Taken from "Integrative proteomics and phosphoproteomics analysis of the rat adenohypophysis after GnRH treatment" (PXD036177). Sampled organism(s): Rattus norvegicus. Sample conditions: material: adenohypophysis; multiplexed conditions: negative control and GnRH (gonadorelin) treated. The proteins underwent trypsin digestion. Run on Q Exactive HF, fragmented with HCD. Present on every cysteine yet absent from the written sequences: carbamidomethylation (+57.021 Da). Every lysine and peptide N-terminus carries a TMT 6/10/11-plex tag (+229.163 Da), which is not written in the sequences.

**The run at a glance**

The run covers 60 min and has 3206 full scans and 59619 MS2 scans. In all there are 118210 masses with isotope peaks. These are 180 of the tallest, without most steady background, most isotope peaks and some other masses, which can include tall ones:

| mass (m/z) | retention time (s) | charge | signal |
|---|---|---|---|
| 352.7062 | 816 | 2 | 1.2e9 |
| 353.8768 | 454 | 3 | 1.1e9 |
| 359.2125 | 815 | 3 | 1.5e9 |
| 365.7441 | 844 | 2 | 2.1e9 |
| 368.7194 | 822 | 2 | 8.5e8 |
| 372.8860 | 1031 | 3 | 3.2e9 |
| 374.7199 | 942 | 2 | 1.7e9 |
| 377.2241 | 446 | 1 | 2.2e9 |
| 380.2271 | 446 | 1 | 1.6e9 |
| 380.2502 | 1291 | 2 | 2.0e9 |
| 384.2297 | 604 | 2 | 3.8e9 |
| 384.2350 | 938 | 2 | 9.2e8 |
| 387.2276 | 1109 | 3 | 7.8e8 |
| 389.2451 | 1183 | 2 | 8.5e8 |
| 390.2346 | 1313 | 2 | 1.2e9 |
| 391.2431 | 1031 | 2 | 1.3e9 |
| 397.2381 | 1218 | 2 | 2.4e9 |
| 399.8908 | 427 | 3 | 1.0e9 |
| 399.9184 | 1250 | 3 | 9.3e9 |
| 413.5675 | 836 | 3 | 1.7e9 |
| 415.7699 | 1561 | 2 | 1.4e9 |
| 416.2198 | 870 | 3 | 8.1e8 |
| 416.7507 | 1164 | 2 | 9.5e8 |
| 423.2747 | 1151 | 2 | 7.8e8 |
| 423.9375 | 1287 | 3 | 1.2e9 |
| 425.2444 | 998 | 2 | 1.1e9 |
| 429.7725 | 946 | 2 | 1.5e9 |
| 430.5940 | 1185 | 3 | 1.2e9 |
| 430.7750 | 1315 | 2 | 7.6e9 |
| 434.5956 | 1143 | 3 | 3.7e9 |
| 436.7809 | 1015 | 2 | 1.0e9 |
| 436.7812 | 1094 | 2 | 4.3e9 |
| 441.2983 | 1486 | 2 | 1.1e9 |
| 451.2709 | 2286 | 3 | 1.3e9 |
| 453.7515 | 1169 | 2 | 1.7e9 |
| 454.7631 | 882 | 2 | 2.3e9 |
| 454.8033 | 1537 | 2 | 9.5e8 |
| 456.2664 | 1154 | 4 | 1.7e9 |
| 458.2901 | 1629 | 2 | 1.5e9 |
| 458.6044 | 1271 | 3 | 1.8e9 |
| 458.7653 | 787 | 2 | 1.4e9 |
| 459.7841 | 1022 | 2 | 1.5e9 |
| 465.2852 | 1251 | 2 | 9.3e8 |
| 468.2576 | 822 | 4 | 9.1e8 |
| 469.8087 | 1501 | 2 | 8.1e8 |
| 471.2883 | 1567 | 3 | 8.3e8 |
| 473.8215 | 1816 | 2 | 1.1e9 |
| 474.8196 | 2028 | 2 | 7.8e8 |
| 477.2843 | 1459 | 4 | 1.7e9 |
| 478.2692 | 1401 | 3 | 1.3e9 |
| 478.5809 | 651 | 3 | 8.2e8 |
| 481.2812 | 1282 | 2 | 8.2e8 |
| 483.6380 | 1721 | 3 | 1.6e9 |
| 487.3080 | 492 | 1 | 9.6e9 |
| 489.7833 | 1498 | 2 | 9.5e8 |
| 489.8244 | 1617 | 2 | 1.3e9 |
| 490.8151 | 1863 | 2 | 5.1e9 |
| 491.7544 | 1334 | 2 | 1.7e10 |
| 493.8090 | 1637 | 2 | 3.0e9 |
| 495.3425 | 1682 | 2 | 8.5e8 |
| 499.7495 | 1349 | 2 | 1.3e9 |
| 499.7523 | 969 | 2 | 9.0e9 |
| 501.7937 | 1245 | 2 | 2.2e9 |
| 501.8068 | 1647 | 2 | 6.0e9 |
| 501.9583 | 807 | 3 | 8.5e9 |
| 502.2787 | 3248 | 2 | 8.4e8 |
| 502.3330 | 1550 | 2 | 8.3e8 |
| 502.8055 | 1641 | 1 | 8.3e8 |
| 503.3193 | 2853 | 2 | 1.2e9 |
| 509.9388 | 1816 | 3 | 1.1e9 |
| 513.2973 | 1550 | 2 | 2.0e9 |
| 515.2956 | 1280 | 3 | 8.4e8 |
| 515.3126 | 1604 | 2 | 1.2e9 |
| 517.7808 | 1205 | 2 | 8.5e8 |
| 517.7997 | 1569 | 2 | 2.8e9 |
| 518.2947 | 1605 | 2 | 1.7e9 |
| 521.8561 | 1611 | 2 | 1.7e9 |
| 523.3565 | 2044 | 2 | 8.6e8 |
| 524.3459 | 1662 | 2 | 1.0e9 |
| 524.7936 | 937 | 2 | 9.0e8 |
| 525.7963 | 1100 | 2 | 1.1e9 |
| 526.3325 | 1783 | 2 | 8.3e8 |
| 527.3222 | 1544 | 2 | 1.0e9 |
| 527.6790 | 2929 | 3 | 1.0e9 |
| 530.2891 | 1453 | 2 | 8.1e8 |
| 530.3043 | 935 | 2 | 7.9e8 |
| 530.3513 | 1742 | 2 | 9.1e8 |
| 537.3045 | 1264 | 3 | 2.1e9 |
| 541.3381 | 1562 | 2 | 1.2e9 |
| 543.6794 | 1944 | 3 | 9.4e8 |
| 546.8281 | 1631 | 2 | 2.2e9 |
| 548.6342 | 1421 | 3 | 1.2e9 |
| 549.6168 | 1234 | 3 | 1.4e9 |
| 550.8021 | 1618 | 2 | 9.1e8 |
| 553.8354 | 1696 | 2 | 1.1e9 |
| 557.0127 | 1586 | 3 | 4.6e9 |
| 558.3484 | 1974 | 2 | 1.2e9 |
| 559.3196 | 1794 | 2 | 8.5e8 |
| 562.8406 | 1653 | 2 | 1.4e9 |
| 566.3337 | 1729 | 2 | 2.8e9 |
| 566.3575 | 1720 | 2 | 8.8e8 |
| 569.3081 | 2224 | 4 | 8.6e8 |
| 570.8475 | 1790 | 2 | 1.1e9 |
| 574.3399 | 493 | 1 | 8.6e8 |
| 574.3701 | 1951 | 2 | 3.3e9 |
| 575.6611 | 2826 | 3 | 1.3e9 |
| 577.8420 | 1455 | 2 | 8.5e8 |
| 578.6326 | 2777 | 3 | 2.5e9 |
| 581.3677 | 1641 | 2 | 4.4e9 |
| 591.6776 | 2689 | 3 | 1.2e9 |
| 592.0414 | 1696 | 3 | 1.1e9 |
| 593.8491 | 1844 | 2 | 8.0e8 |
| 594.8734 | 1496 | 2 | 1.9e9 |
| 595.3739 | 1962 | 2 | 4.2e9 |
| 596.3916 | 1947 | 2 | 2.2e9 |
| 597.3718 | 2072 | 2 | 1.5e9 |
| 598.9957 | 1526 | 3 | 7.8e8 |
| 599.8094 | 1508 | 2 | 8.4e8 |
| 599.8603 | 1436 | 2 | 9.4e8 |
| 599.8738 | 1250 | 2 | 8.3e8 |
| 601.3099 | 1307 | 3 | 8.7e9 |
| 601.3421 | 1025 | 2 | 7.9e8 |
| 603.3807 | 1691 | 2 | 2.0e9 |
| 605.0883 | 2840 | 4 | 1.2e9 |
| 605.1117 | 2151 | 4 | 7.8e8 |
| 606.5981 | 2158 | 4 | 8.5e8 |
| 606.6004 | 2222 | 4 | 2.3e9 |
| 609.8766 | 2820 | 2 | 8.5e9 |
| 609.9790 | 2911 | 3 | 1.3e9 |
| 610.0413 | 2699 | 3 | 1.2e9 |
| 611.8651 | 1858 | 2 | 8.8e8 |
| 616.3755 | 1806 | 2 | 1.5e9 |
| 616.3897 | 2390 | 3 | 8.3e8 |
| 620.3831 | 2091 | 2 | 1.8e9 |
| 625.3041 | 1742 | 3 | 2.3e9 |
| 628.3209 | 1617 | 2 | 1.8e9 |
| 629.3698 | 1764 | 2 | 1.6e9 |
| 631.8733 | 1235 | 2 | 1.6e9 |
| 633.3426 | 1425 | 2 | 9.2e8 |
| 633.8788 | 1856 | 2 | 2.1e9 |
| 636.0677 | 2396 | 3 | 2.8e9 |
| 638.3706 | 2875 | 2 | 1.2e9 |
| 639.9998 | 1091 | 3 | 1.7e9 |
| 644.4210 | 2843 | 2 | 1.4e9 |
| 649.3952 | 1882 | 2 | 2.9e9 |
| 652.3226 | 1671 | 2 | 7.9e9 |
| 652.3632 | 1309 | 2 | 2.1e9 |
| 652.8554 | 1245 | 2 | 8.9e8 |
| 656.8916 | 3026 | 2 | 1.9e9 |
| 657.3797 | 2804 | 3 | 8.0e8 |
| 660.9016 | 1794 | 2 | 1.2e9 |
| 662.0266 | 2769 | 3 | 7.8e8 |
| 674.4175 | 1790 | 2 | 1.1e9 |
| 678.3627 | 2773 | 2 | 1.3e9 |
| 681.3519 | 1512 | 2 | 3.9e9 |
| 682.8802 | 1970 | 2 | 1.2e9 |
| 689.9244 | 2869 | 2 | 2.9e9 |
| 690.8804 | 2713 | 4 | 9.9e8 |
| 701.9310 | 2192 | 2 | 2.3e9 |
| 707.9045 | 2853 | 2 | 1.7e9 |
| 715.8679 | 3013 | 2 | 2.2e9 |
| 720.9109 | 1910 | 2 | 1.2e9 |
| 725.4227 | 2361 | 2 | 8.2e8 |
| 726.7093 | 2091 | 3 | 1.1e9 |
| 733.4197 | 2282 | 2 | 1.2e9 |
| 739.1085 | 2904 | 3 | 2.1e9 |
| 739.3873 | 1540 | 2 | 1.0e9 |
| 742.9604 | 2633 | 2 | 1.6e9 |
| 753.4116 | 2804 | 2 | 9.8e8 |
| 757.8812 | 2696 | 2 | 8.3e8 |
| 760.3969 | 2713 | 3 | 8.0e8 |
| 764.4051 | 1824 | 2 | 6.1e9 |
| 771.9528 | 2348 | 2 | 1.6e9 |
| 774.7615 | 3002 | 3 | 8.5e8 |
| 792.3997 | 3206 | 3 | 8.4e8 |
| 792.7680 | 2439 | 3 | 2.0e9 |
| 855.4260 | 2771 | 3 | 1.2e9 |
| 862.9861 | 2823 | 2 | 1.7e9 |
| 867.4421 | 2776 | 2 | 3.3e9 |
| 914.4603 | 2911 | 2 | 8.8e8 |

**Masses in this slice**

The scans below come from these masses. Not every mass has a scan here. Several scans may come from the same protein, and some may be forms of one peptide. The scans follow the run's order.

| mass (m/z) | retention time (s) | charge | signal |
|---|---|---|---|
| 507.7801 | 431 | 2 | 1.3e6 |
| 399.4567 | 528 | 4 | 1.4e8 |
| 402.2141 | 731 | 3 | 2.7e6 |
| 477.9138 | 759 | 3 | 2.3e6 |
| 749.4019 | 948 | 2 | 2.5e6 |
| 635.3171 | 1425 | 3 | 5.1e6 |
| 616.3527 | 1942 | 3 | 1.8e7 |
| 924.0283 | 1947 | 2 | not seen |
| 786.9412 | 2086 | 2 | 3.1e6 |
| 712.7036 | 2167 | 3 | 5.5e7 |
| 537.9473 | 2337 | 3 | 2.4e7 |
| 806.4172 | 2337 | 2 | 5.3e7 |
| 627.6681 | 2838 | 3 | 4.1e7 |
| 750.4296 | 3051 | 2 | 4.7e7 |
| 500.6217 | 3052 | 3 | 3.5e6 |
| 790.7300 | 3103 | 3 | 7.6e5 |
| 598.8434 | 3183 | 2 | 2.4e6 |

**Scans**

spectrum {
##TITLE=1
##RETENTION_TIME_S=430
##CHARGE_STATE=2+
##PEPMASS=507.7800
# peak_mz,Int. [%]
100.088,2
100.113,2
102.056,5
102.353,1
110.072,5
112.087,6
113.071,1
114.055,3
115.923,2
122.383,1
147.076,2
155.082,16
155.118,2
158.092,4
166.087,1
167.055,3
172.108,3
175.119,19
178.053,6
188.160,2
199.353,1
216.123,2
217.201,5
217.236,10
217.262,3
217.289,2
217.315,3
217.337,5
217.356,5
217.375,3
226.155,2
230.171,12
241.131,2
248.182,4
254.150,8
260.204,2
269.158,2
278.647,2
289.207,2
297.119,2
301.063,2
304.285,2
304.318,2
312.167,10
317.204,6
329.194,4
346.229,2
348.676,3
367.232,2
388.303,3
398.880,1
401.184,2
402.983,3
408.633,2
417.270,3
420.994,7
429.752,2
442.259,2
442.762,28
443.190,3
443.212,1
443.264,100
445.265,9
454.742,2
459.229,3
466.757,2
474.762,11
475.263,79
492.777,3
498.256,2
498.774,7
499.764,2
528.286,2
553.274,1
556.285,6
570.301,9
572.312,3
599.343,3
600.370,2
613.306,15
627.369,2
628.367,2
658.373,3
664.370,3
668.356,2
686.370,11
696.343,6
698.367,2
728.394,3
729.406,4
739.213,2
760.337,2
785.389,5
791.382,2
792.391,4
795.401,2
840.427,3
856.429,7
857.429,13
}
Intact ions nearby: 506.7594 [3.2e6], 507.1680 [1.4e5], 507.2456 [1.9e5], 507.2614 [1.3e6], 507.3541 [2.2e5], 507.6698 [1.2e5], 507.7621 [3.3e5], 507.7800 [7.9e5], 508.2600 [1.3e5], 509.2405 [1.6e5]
Likeliest peptide: SQPGSPGR - 55%
Source protein: Tubulin tyrosine ligase like 12 (Ttll12, D4A1Q9), if the peptide is right
Annotation:
175.119,y1
329.194,y3
570.301,y6
698.367,y7
317.204,b1
445.265,b2
599.343,b4
686.370,b5
840.427,b7
158.092,y1-17
312.167,y3-17
553.274,y6-17
668.356,b5-18
289.207,a1
417.270,a2
658.373,a5
498.774,parent-18(2+)
112.087,imm. R-17
230.171,intact tag

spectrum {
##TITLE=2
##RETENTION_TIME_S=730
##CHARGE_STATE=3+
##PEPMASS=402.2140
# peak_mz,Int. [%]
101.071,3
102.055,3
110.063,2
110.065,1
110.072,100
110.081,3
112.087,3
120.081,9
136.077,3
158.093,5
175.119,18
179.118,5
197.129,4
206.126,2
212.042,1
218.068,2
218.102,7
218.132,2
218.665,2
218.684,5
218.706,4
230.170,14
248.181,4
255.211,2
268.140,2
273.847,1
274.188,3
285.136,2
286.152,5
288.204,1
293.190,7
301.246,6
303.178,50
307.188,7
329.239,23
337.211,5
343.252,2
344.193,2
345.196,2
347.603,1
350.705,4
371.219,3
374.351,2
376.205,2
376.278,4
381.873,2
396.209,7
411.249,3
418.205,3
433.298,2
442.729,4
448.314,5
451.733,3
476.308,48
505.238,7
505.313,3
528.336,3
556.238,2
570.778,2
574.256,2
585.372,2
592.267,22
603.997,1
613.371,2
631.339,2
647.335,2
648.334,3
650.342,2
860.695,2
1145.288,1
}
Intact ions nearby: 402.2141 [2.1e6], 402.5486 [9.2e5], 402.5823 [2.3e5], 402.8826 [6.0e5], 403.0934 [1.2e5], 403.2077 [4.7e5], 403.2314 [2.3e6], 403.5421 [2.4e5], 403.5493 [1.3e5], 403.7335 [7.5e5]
Likeliest peptide: VFHSSDQR - 99%
Source protein: Synemin (Synm, G3V9G5)
Annotation:
175.119,y1
303.178,y2
418.205,y3
505.238,y4
592.267,y5
329.239,b1
476.308,b2
613.371,b3
307.188,b3(2+)
350.705,b4(2+)
451.733,b6(2+)
158.093,y1-17
286.152,y2-17
574.256,y5-18
442.729,b6-18(2+)
301.246,a1
448.314,a2
585.372,a3
396.209,parent-18(3+)
285.136,int(FH)
101.071,imm. Q
110.072,imm. H
112.087,imm. R-17
120.081,imm. F
230.170,intact tag

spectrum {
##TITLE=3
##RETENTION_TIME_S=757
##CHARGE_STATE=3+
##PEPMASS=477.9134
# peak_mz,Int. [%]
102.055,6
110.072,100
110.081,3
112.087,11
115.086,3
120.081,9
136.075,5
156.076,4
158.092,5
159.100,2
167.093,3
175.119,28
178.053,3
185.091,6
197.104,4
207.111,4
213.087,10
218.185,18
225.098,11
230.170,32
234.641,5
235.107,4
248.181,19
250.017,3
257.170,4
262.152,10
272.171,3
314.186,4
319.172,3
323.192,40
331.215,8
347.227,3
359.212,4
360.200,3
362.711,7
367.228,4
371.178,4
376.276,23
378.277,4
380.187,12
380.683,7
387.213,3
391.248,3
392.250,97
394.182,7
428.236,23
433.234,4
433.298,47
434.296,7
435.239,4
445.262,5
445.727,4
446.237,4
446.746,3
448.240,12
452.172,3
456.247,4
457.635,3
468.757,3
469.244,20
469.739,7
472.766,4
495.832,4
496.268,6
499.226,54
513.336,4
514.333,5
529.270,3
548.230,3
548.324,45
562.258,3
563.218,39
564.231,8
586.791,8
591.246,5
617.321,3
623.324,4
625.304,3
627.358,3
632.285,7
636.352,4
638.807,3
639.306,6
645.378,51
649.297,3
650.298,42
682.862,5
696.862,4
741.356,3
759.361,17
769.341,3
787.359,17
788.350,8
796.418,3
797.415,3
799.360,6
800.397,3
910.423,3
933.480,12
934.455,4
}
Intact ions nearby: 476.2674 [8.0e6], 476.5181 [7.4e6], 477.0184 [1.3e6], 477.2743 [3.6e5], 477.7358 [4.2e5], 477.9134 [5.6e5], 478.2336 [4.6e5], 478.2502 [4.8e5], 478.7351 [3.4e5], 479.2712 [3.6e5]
Likeliest peptide: W(+31.99)DSHPDGK - 90%
Source protein: Tubulin tyrosine ligase like 12 (Ttll12, D4A1Q9)
Annotation:
376.276,y1
433.298,y2
548.324,y3
645.378,y4
323.192,y4(2+)
435.239,y6(2+)
448.240,b1
650.298,b3
787.359,b4
394.182,b4(2+)
314.186,y4-18(2+)
632.285,b3-18
769.341,b4-18
759.361,a4
110.072,imm. H
230.170,intact tag

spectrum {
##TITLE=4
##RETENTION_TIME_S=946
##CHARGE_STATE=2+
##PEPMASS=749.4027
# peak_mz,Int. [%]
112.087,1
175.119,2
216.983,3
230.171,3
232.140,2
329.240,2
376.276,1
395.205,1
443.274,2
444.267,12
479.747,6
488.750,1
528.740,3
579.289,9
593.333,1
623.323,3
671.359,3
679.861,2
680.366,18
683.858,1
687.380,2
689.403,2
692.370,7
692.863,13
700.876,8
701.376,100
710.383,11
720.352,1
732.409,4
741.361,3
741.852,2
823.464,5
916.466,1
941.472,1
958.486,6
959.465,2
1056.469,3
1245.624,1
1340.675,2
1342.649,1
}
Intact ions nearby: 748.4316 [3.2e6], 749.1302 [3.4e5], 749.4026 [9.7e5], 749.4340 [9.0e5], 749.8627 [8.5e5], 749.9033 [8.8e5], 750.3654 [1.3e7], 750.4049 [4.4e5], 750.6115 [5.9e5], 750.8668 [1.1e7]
Likeliest peptide: EAQGYQSEK - 60%
Source protein: Centrosomal protein 170 (Cep170, A0A0G2K315), if the peptide is right
Annotation:
376.276,y1
230.171,intact tag

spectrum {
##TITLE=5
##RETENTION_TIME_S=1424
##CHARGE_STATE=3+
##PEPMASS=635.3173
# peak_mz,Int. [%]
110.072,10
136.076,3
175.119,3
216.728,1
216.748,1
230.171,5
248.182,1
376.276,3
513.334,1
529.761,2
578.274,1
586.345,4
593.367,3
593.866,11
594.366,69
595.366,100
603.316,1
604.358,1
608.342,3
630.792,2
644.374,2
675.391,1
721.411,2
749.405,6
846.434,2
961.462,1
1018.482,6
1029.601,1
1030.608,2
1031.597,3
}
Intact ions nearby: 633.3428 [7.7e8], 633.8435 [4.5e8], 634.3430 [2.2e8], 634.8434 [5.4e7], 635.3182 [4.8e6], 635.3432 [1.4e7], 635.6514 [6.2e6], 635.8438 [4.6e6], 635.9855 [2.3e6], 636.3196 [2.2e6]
Likeliest peptide: PTGTYHGDSDLQLDR - 98%
Source protein: Tubulin beta-5 chain (Tubb5, P69897)
Annotation:
175.119,y1
644.374,y5
846.434,y7
961.462,y8
1018.482,y9
578.274,y10(2+)
586.345,b4
749.405,b5
529.761,b8(2+)
630.792,b10(2+)
721.411,a5
110.072,imm. H
136.076,imm. Y
230.171,intact tag

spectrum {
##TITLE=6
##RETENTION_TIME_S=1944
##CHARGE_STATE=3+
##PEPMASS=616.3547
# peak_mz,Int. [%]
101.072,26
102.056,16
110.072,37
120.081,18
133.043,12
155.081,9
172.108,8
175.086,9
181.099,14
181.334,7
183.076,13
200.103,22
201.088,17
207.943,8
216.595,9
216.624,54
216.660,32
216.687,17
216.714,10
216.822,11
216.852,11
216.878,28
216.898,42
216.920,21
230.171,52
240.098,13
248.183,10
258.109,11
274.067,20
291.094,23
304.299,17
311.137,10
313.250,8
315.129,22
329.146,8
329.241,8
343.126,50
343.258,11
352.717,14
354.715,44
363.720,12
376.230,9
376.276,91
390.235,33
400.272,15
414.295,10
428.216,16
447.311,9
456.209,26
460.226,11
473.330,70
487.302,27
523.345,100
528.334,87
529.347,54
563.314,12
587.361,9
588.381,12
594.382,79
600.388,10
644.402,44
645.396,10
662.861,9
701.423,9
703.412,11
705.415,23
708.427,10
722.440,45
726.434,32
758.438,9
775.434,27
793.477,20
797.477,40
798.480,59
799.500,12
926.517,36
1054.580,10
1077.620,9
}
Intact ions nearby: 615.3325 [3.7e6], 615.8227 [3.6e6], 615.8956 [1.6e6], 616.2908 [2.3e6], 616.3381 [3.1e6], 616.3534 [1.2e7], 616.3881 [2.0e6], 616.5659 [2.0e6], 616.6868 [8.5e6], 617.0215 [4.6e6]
Likeliest peptide: VAQPTAEQAQAFK - 99%
Source protein: Serine/threonine-protein kinase A-Raf (Araf, P14056)
Annotation:
376.276,y1
523.345,y2
594.382,y3
722.440,y4
793.477,y5
329.241,b1
400.272,b2
528.334,b3
726.434,b5
797.477,b6
926.517,b7
1054.580,b8
705.415,y4-17
708.427,b5-18
311.137,int(AEQ-18)
329.146,int(AEQ)
101.072,imm. Q
102.056,imm. E
120.081,imm. F
230.171,intact tag

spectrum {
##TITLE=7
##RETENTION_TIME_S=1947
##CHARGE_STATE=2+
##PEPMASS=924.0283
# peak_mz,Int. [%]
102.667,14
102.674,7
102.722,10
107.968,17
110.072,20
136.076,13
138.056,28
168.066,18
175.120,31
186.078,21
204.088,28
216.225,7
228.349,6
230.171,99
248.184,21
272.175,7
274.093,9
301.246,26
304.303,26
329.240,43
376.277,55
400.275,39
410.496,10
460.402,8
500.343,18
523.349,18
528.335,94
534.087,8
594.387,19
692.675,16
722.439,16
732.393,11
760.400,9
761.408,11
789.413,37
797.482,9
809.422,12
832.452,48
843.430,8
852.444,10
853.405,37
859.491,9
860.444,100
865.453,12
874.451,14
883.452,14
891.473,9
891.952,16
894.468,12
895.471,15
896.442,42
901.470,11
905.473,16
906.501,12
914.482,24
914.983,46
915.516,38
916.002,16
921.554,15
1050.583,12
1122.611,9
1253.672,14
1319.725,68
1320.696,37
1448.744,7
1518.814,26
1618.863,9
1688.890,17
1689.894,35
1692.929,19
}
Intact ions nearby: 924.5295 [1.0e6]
The same neutral mass as scan 6, at another charge and at about the same time. Shared peaks include that scan's b1, b2, b3, b6, y1, y2, y3 and y4.
Likeliest peptide: VAQPTAEQAQAFK - 99%
Source protein: Serine/threonine-protein kinase A-Raf (Araf, P14056)
Annotation:
376.277,y1
523.349,y2
594.387,y3
722.439,y4
921.554,y6
1050.583,y7
1319.725,y10
1518.814,y12
329.240,b1
400.275,b2
528.335,b3
797.482,b6
1253.672,b10
301.246,a1
500.343,a3
915.516,parent-17(2+)
230.171,intact tag

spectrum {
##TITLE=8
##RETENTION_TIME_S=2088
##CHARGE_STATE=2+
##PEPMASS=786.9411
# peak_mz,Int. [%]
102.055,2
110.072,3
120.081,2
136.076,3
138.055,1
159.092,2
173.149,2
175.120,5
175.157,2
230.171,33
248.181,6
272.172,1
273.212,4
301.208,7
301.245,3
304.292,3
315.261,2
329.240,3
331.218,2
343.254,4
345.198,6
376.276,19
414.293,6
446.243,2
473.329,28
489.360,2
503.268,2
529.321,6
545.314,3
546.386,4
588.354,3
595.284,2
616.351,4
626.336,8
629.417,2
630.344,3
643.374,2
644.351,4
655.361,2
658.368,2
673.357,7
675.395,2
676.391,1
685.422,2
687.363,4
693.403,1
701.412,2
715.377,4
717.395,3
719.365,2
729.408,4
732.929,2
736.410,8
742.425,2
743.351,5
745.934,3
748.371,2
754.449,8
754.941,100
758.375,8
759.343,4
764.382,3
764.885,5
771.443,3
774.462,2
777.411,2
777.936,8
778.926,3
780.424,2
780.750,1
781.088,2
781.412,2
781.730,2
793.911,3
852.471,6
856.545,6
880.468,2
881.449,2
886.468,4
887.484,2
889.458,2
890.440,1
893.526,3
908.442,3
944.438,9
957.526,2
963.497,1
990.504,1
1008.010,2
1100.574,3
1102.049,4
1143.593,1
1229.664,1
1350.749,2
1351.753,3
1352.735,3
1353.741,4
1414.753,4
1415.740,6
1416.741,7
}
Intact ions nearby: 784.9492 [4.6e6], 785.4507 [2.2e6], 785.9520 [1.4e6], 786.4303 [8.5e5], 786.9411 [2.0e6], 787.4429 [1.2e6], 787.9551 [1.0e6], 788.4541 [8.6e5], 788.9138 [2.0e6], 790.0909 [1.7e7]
Likeliest peptide: DTGITYM(+15.99)GIK - 90%
Source protein: Dual specificity protein phosphatase (Dusp3, A0ABK0LDS2)
Annotation:
376.276,y1
489.360,y2
546.386,y3
957.526,y6
345.198,b1
446.243,b2
503.268,b3
616.351,b4
717.395,b5
880.468,b6
629.417,y4-64
676.391,y4-17
893.526,y6-64
963.497,b7-64
588.354,a4
852.471,a6
754.941,parent-64(2+)
777.936,parent-18(2+)
136.076,imm. Y
230.171,intact tag

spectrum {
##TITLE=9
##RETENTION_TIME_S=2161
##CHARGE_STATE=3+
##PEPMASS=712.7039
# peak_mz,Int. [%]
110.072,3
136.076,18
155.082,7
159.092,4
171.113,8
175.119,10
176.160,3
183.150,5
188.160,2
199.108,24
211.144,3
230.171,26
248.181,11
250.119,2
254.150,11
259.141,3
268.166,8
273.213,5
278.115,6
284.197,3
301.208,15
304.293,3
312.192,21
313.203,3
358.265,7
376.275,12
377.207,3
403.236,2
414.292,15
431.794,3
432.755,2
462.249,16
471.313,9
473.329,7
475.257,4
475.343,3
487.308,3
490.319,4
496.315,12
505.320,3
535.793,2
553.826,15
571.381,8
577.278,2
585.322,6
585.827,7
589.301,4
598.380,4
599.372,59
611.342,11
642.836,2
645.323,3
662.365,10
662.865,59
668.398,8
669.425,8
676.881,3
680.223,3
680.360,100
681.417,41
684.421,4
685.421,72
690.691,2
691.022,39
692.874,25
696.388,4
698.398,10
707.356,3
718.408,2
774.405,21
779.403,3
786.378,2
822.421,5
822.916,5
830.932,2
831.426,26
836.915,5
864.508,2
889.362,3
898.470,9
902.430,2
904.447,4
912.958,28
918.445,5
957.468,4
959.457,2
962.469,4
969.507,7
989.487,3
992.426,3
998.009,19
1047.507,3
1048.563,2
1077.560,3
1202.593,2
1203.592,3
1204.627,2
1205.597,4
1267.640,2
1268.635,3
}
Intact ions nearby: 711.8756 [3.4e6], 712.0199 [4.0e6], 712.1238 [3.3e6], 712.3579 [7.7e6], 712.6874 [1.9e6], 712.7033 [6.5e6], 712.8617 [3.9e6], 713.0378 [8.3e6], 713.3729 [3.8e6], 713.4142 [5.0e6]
Likeliest peptide: unassigned

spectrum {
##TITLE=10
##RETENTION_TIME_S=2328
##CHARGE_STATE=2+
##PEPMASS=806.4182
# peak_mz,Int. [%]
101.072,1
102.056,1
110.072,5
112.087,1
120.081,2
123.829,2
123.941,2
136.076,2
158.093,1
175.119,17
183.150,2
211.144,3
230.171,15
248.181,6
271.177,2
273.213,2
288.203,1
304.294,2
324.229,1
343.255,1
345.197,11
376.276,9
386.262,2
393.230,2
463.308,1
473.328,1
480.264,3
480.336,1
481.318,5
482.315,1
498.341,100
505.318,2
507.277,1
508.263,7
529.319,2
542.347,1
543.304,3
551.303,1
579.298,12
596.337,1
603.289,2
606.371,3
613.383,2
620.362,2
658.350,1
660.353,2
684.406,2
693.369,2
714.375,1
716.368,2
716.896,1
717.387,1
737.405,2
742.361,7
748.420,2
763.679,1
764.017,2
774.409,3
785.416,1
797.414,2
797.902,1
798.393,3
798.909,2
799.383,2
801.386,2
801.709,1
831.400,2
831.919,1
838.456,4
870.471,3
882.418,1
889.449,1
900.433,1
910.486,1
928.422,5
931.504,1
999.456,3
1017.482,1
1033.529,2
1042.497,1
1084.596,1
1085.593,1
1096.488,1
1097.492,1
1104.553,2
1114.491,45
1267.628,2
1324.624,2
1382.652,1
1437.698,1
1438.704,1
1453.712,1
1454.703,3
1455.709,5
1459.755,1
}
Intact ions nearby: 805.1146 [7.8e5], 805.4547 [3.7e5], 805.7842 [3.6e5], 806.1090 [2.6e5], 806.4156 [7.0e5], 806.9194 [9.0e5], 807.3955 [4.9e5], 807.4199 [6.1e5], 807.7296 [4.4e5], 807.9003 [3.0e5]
Likeliest peptide: DYAYGEADPLIR - 99%
Source protein: Tubulin tyrosine ligase like 12 (Ttll12, D4A1Q9)
Annotation:
175.119,y1
288.203,y2
498.341,y4
684.406,y6
870.471,y8
1033.529,y9
1104.553,y10
1267.628,y11
345.197,b1
508.263,b2
579.298,b3
742.361,b4
799.383,b5
928.422,b6
999.456,b7
1114.491,b8
1324.624,b10
1437.698,b11
158.093,y1-17
271.177,y2-17
481.318,y4-17
596.337,y5-17
1096.488,b8-18
480.264,a2
551.303,a3
900.433,a6
797.414,parent-18(2+)
797.902,parent-17(2+)
183.150,int(PL-28)
211.144,int(PL)
324.229,int(PLI)
102.056,imm. E
112.087,imm. R-17
136.076,imm. Y
230.171,intact tag
1097.492,b8-18 M+1
1438.704,b11 M+1

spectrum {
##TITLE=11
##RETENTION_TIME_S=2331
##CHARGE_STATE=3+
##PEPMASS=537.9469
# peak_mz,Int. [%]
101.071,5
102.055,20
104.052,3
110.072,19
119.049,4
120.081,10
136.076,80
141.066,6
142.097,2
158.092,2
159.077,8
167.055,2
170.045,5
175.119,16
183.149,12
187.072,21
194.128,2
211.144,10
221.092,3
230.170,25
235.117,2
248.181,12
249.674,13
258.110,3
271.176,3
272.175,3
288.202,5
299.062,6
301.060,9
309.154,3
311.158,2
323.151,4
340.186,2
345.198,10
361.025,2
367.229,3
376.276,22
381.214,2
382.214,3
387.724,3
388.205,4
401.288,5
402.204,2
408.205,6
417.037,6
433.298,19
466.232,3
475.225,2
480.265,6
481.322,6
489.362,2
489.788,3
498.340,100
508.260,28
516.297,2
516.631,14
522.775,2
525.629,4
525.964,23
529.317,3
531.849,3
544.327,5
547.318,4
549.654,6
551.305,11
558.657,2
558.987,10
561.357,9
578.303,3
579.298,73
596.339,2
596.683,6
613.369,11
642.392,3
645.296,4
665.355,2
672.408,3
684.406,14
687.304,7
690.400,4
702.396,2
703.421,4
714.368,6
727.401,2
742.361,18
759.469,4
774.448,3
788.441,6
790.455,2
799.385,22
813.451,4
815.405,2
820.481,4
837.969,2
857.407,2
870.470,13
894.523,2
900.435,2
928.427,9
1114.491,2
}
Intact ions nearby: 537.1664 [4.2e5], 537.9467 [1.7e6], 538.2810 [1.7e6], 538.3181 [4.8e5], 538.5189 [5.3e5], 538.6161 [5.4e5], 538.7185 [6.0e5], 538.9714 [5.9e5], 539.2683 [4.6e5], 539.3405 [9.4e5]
The same neutral mass as scan 10, at another charge and at about the same time. The peaks in common include that scan's b5, b6, b8, y1, y2, y4, y6 and y8.
Likeliest peptide: DYAYGEADPLIR - 99%
Source protein: Tubulin tyrosine ligase like 12 (Ttll12, D4A1Q9)
Annotation:
175.119,y1
288.202,y2
401.288,y3
498.340,y4
249.674,y4(2+)
613.369,y5
684.406,y6
813.451,y7
870.470,y8
345.198,b1
508.260,b2
579.298,b3
742.361,b4
799.385,b5
928.427,b6
1114.491,b8
158.092,y1-17
271.176,y2-17
596.339,y5-17
480.265,a2
551.305,a3
714.368,a4
900.435,a6
159.077,int(GE-28)
183.149,int(PL-28)
187.072,int(GE)
211.144,int(PL)
221.092,int(YG)
258.110,int(GEA)
102.055,imm. E
136.076,imm. Y
230.170,intact tag

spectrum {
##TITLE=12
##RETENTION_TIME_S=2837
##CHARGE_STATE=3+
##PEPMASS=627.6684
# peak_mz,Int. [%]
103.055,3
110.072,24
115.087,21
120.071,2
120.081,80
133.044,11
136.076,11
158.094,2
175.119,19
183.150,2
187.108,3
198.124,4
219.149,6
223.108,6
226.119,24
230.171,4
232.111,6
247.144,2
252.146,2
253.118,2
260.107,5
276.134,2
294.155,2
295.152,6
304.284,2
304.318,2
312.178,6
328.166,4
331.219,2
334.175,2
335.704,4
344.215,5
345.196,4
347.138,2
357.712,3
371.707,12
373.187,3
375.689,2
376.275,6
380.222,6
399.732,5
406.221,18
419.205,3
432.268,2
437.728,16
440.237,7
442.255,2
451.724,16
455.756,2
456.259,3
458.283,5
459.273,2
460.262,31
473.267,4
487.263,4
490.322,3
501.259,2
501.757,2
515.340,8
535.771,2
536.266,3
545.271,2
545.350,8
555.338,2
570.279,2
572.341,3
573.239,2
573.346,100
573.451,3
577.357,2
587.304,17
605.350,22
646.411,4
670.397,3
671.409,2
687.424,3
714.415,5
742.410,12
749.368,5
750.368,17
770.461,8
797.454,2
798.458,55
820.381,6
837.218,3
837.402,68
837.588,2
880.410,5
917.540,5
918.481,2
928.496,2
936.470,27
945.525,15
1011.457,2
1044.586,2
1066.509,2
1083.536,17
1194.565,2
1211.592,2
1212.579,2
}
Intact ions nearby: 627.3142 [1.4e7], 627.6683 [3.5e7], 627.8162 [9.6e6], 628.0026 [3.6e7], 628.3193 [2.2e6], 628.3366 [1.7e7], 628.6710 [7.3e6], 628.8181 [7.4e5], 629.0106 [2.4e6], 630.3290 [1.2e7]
Likeliest peptide: TELPQFVSYFQHR - 99%
Source protein: Tubulin tyrosine ligase like 12 (Ttll12, D4A1Q9)
Annotation:
175.119,y1
312.178,y2
440.237,y3
587.304,y4
294.155,y4(2+)
750.368,y5
375.689,y5(2+)
837.402,y6
419.205,y6(2+)
936.470,y7
1083.536,y8
1211.592,y9
331.219,b1
460.262,b2
573.346,b3
670.397,b4
798.458,b5
945.525,b6
1044.586,b7
158.094,y1-17
295.152,y2-17
570.279,y4-17
820.381,y6-17
1066.509,y8-17
1194.565,y9-17
442.255,b2-18
555.338,b3-18
928.496,b6-17
432.268,a2
545.350,a3
770.461,a5
187.108,int(VS)
198.124,int(PQ-28)
219.149,int(FV-28)
226.119,int(PQ)
247.144,int(FV)
276.134,int(QF)
334.175,int(FVS)
373.187,int(PQF)
110.072,imm. H
120.081,imm. F
136.076,imm. Y
230.171,intact tag

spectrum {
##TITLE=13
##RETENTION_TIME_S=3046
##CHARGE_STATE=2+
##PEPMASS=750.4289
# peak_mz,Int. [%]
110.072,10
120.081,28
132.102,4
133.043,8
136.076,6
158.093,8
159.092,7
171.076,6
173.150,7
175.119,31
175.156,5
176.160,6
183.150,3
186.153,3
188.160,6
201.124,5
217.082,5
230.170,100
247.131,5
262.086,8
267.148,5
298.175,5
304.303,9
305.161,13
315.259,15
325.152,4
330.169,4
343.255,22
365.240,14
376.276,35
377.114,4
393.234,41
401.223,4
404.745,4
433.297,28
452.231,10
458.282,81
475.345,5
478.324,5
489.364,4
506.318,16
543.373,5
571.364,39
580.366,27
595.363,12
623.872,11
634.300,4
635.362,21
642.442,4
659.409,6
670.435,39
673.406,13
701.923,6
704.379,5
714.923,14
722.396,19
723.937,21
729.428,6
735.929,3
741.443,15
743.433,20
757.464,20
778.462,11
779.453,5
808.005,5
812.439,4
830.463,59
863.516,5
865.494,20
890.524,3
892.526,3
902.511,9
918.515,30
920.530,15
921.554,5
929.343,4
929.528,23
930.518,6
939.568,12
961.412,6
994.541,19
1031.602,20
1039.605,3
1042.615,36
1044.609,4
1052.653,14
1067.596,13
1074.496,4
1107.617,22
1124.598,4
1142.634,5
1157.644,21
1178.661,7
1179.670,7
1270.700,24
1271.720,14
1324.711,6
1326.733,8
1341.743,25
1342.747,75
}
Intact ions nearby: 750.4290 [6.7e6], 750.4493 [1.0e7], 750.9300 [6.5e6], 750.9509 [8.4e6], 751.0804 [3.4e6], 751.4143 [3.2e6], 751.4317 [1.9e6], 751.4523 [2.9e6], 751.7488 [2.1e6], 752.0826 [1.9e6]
Likeliest peptide: YIESPVLFFR - 99%
Source protein: Tubulin tyrosine ligase like 12 (Ttll12, D4A1Q9)
Annotation:
175.119,y1
778.462,y6
865.494,y7
994.541,y8
1107.617,y9
393.234,b1
506.318,b2
635.362,b3
722.396,b4
918.515,b6
1031.602,b7
1178.661,b8
158.093,y1-17
305.161,y2-17
452.231,y3-17
704.379,b4-18
365.240,a1
478.324,a2
890.524,a6
120.081,imm. F
136.076,imm. Y
230.170,intact tag
1179.670,b8 M+1

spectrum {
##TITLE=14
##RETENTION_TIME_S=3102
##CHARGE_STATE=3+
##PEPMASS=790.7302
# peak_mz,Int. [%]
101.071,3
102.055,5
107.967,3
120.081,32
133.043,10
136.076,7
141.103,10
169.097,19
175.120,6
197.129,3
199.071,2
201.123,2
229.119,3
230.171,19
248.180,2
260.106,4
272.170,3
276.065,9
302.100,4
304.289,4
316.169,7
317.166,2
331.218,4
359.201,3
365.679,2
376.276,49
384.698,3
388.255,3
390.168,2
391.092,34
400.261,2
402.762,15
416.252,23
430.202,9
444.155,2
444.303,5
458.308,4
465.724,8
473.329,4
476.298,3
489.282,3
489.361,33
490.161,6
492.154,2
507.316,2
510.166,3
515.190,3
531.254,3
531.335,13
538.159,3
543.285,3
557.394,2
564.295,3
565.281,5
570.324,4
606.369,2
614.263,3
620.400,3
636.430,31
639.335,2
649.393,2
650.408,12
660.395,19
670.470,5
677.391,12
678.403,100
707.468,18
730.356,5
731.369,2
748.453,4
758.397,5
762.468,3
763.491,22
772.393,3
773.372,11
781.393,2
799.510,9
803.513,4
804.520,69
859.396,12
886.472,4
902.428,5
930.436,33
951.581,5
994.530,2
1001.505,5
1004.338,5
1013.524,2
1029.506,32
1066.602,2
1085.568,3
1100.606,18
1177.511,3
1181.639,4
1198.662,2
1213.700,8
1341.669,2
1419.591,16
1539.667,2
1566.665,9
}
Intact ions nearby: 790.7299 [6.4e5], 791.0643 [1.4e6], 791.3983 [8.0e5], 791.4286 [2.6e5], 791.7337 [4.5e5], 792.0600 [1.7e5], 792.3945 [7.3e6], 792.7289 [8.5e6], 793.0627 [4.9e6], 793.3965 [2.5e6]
Likeliest peptide: WPGCEAVCDDFPAFLK - 99%
Source protein: Forkhead box protein P1 (Foxp1, Q498D1)
Annotation:
376.276,y1
489.361,y2
636.430,y3
707.468,y4
804.520,y5
402.762,y5(2+)
951.581,y6
476.298,y6(2+)
1181.639,y8
1341.669,y9
416.252,b1
570.324,b3
730.356,b4
859.396,b5
930.436,b6
1029.506,b7
1419.591,b10
1566.665,b11
388.255,a1
1001.505,a7
141.103,int(PA-28)
169.097,int(PA)
260.106,int(VC)
276.065,int(CD)
316.169,int(FPA)
391.092,int(CDD)
444.155,int(PGCE)
490.161,int(VCDD)
515.190,int(PGCEA)
538.159,int(CDDF)
614.263,int(PGCEAV)
102.055,imm. E
120.081,imm. F
133.043,imm. C(cam)
230.171,intact tag

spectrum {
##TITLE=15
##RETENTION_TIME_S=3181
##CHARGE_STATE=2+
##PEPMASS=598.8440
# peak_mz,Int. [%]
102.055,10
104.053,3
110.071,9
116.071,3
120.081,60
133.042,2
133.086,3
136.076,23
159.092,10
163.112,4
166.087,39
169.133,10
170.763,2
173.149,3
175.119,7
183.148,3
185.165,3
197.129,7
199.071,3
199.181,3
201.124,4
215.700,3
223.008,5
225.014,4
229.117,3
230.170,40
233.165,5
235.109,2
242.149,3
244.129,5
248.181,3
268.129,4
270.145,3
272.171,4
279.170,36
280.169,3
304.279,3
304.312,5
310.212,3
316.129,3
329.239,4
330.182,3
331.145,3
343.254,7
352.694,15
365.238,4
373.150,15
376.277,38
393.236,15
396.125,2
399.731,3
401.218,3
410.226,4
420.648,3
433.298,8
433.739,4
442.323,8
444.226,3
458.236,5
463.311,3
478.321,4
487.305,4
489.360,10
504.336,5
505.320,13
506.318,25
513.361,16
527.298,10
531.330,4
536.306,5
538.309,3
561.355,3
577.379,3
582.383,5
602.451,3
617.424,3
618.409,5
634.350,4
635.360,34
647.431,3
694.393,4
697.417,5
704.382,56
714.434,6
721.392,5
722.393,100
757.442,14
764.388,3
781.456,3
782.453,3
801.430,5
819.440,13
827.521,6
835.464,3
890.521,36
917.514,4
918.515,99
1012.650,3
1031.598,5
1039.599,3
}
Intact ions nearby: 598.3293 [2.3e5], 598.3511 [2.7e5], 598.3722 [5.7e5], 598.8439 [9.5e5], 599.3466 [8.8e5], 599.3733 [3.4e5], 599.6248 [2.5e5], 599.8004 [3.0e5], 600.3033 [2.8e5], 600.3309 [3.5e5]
Against scan 13, the neutral mass is about 303.17 Da lighter. Recurring here: that scan's b1, b2, b3, b4, b6 and b7.
Likeliest peptide: YIESPVLF - 99%
Source protein: Tubulin tyrosine ligase like 12 (Ttll12, D4A1Q9)
Annotation:
166.087,y1
279.170,y2
393.236,b1
506.318,b2
635.360,b3
722.393,b4
819.440,b5
918.515,b6
1031.598,b7
704.382,b4-18
801.430,b5-18
365.238,a1
478.321,a2
890.521,a6
169.133,int(PV-28)
197.129,int(PV)
310.212,int(PVL)
102.055,imm. E
120.081,imm. F
136.076,imm. Y
230.170,intact tag

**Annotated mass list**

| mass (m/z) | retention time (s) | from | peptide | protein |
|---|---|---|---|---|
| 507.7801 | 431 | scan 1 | SQPGSPGR (uncertain) | Ttll12, if the peptide is right |
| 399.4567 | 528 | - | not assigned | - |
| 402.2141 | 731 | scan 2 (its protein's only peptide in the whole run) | VFHSSDQR | Synm (rests on one peptide) |
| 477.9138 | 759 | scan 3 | W(+31.99)DSHPDGK | Ttll12 |
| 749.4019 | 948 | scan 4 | EAQGYQSEK (uncertain) | Cep170, if the peptide is right |
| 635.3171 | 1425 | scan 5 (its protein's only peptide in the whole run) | PTGTYHGDSDLQLDR | Tubb5 (rests on one peptide) |
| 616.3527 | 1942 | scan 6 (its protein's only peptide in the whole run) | VAQPTAEQAQAFK | Araf (rests on one peptide) |
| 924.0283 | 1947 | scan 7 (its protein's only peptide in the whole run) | VAQPTAEQAQAFK | Araf (rests on one peptide) |
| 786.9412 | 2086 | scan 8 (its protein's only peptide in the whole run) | DTGITYM(+15.99)GIK | Dusp3 (rests on one peptide) |
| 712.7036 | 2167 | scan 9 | not assigned | - |
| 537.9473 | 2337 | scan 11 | DYAYGEADPLIR | Ttll12 |
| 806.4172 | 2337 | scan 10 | DYAYGEADPLIR | Ttll12 |
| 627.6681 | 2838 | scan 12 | TELPQFVSYFQHR | Ttll12 |
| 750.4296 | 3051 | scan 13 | YIESPVLFFR | Ttll12 |
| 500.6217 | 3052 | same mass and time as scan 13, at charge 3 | YIESPVLFFR | Ttll12 |
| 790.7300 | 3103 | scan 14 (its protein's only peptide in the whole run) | WPGCEAVCDDFPAFLK | Foxp1 (rests on one peptide) |
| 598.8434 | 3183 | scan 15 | YIESPVLF | Ttll12 |

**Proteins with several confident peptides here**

- Scans 3, 10, 11, 12, 13 and 15: 5 peptides of Tubulin tyrosine ligase like 12 (Ttll12, D4A1Q9). These scans cover residues 285-296, 439-451, 496-505 and 633-640 of its 688 residues. Scan 1 may belong here too.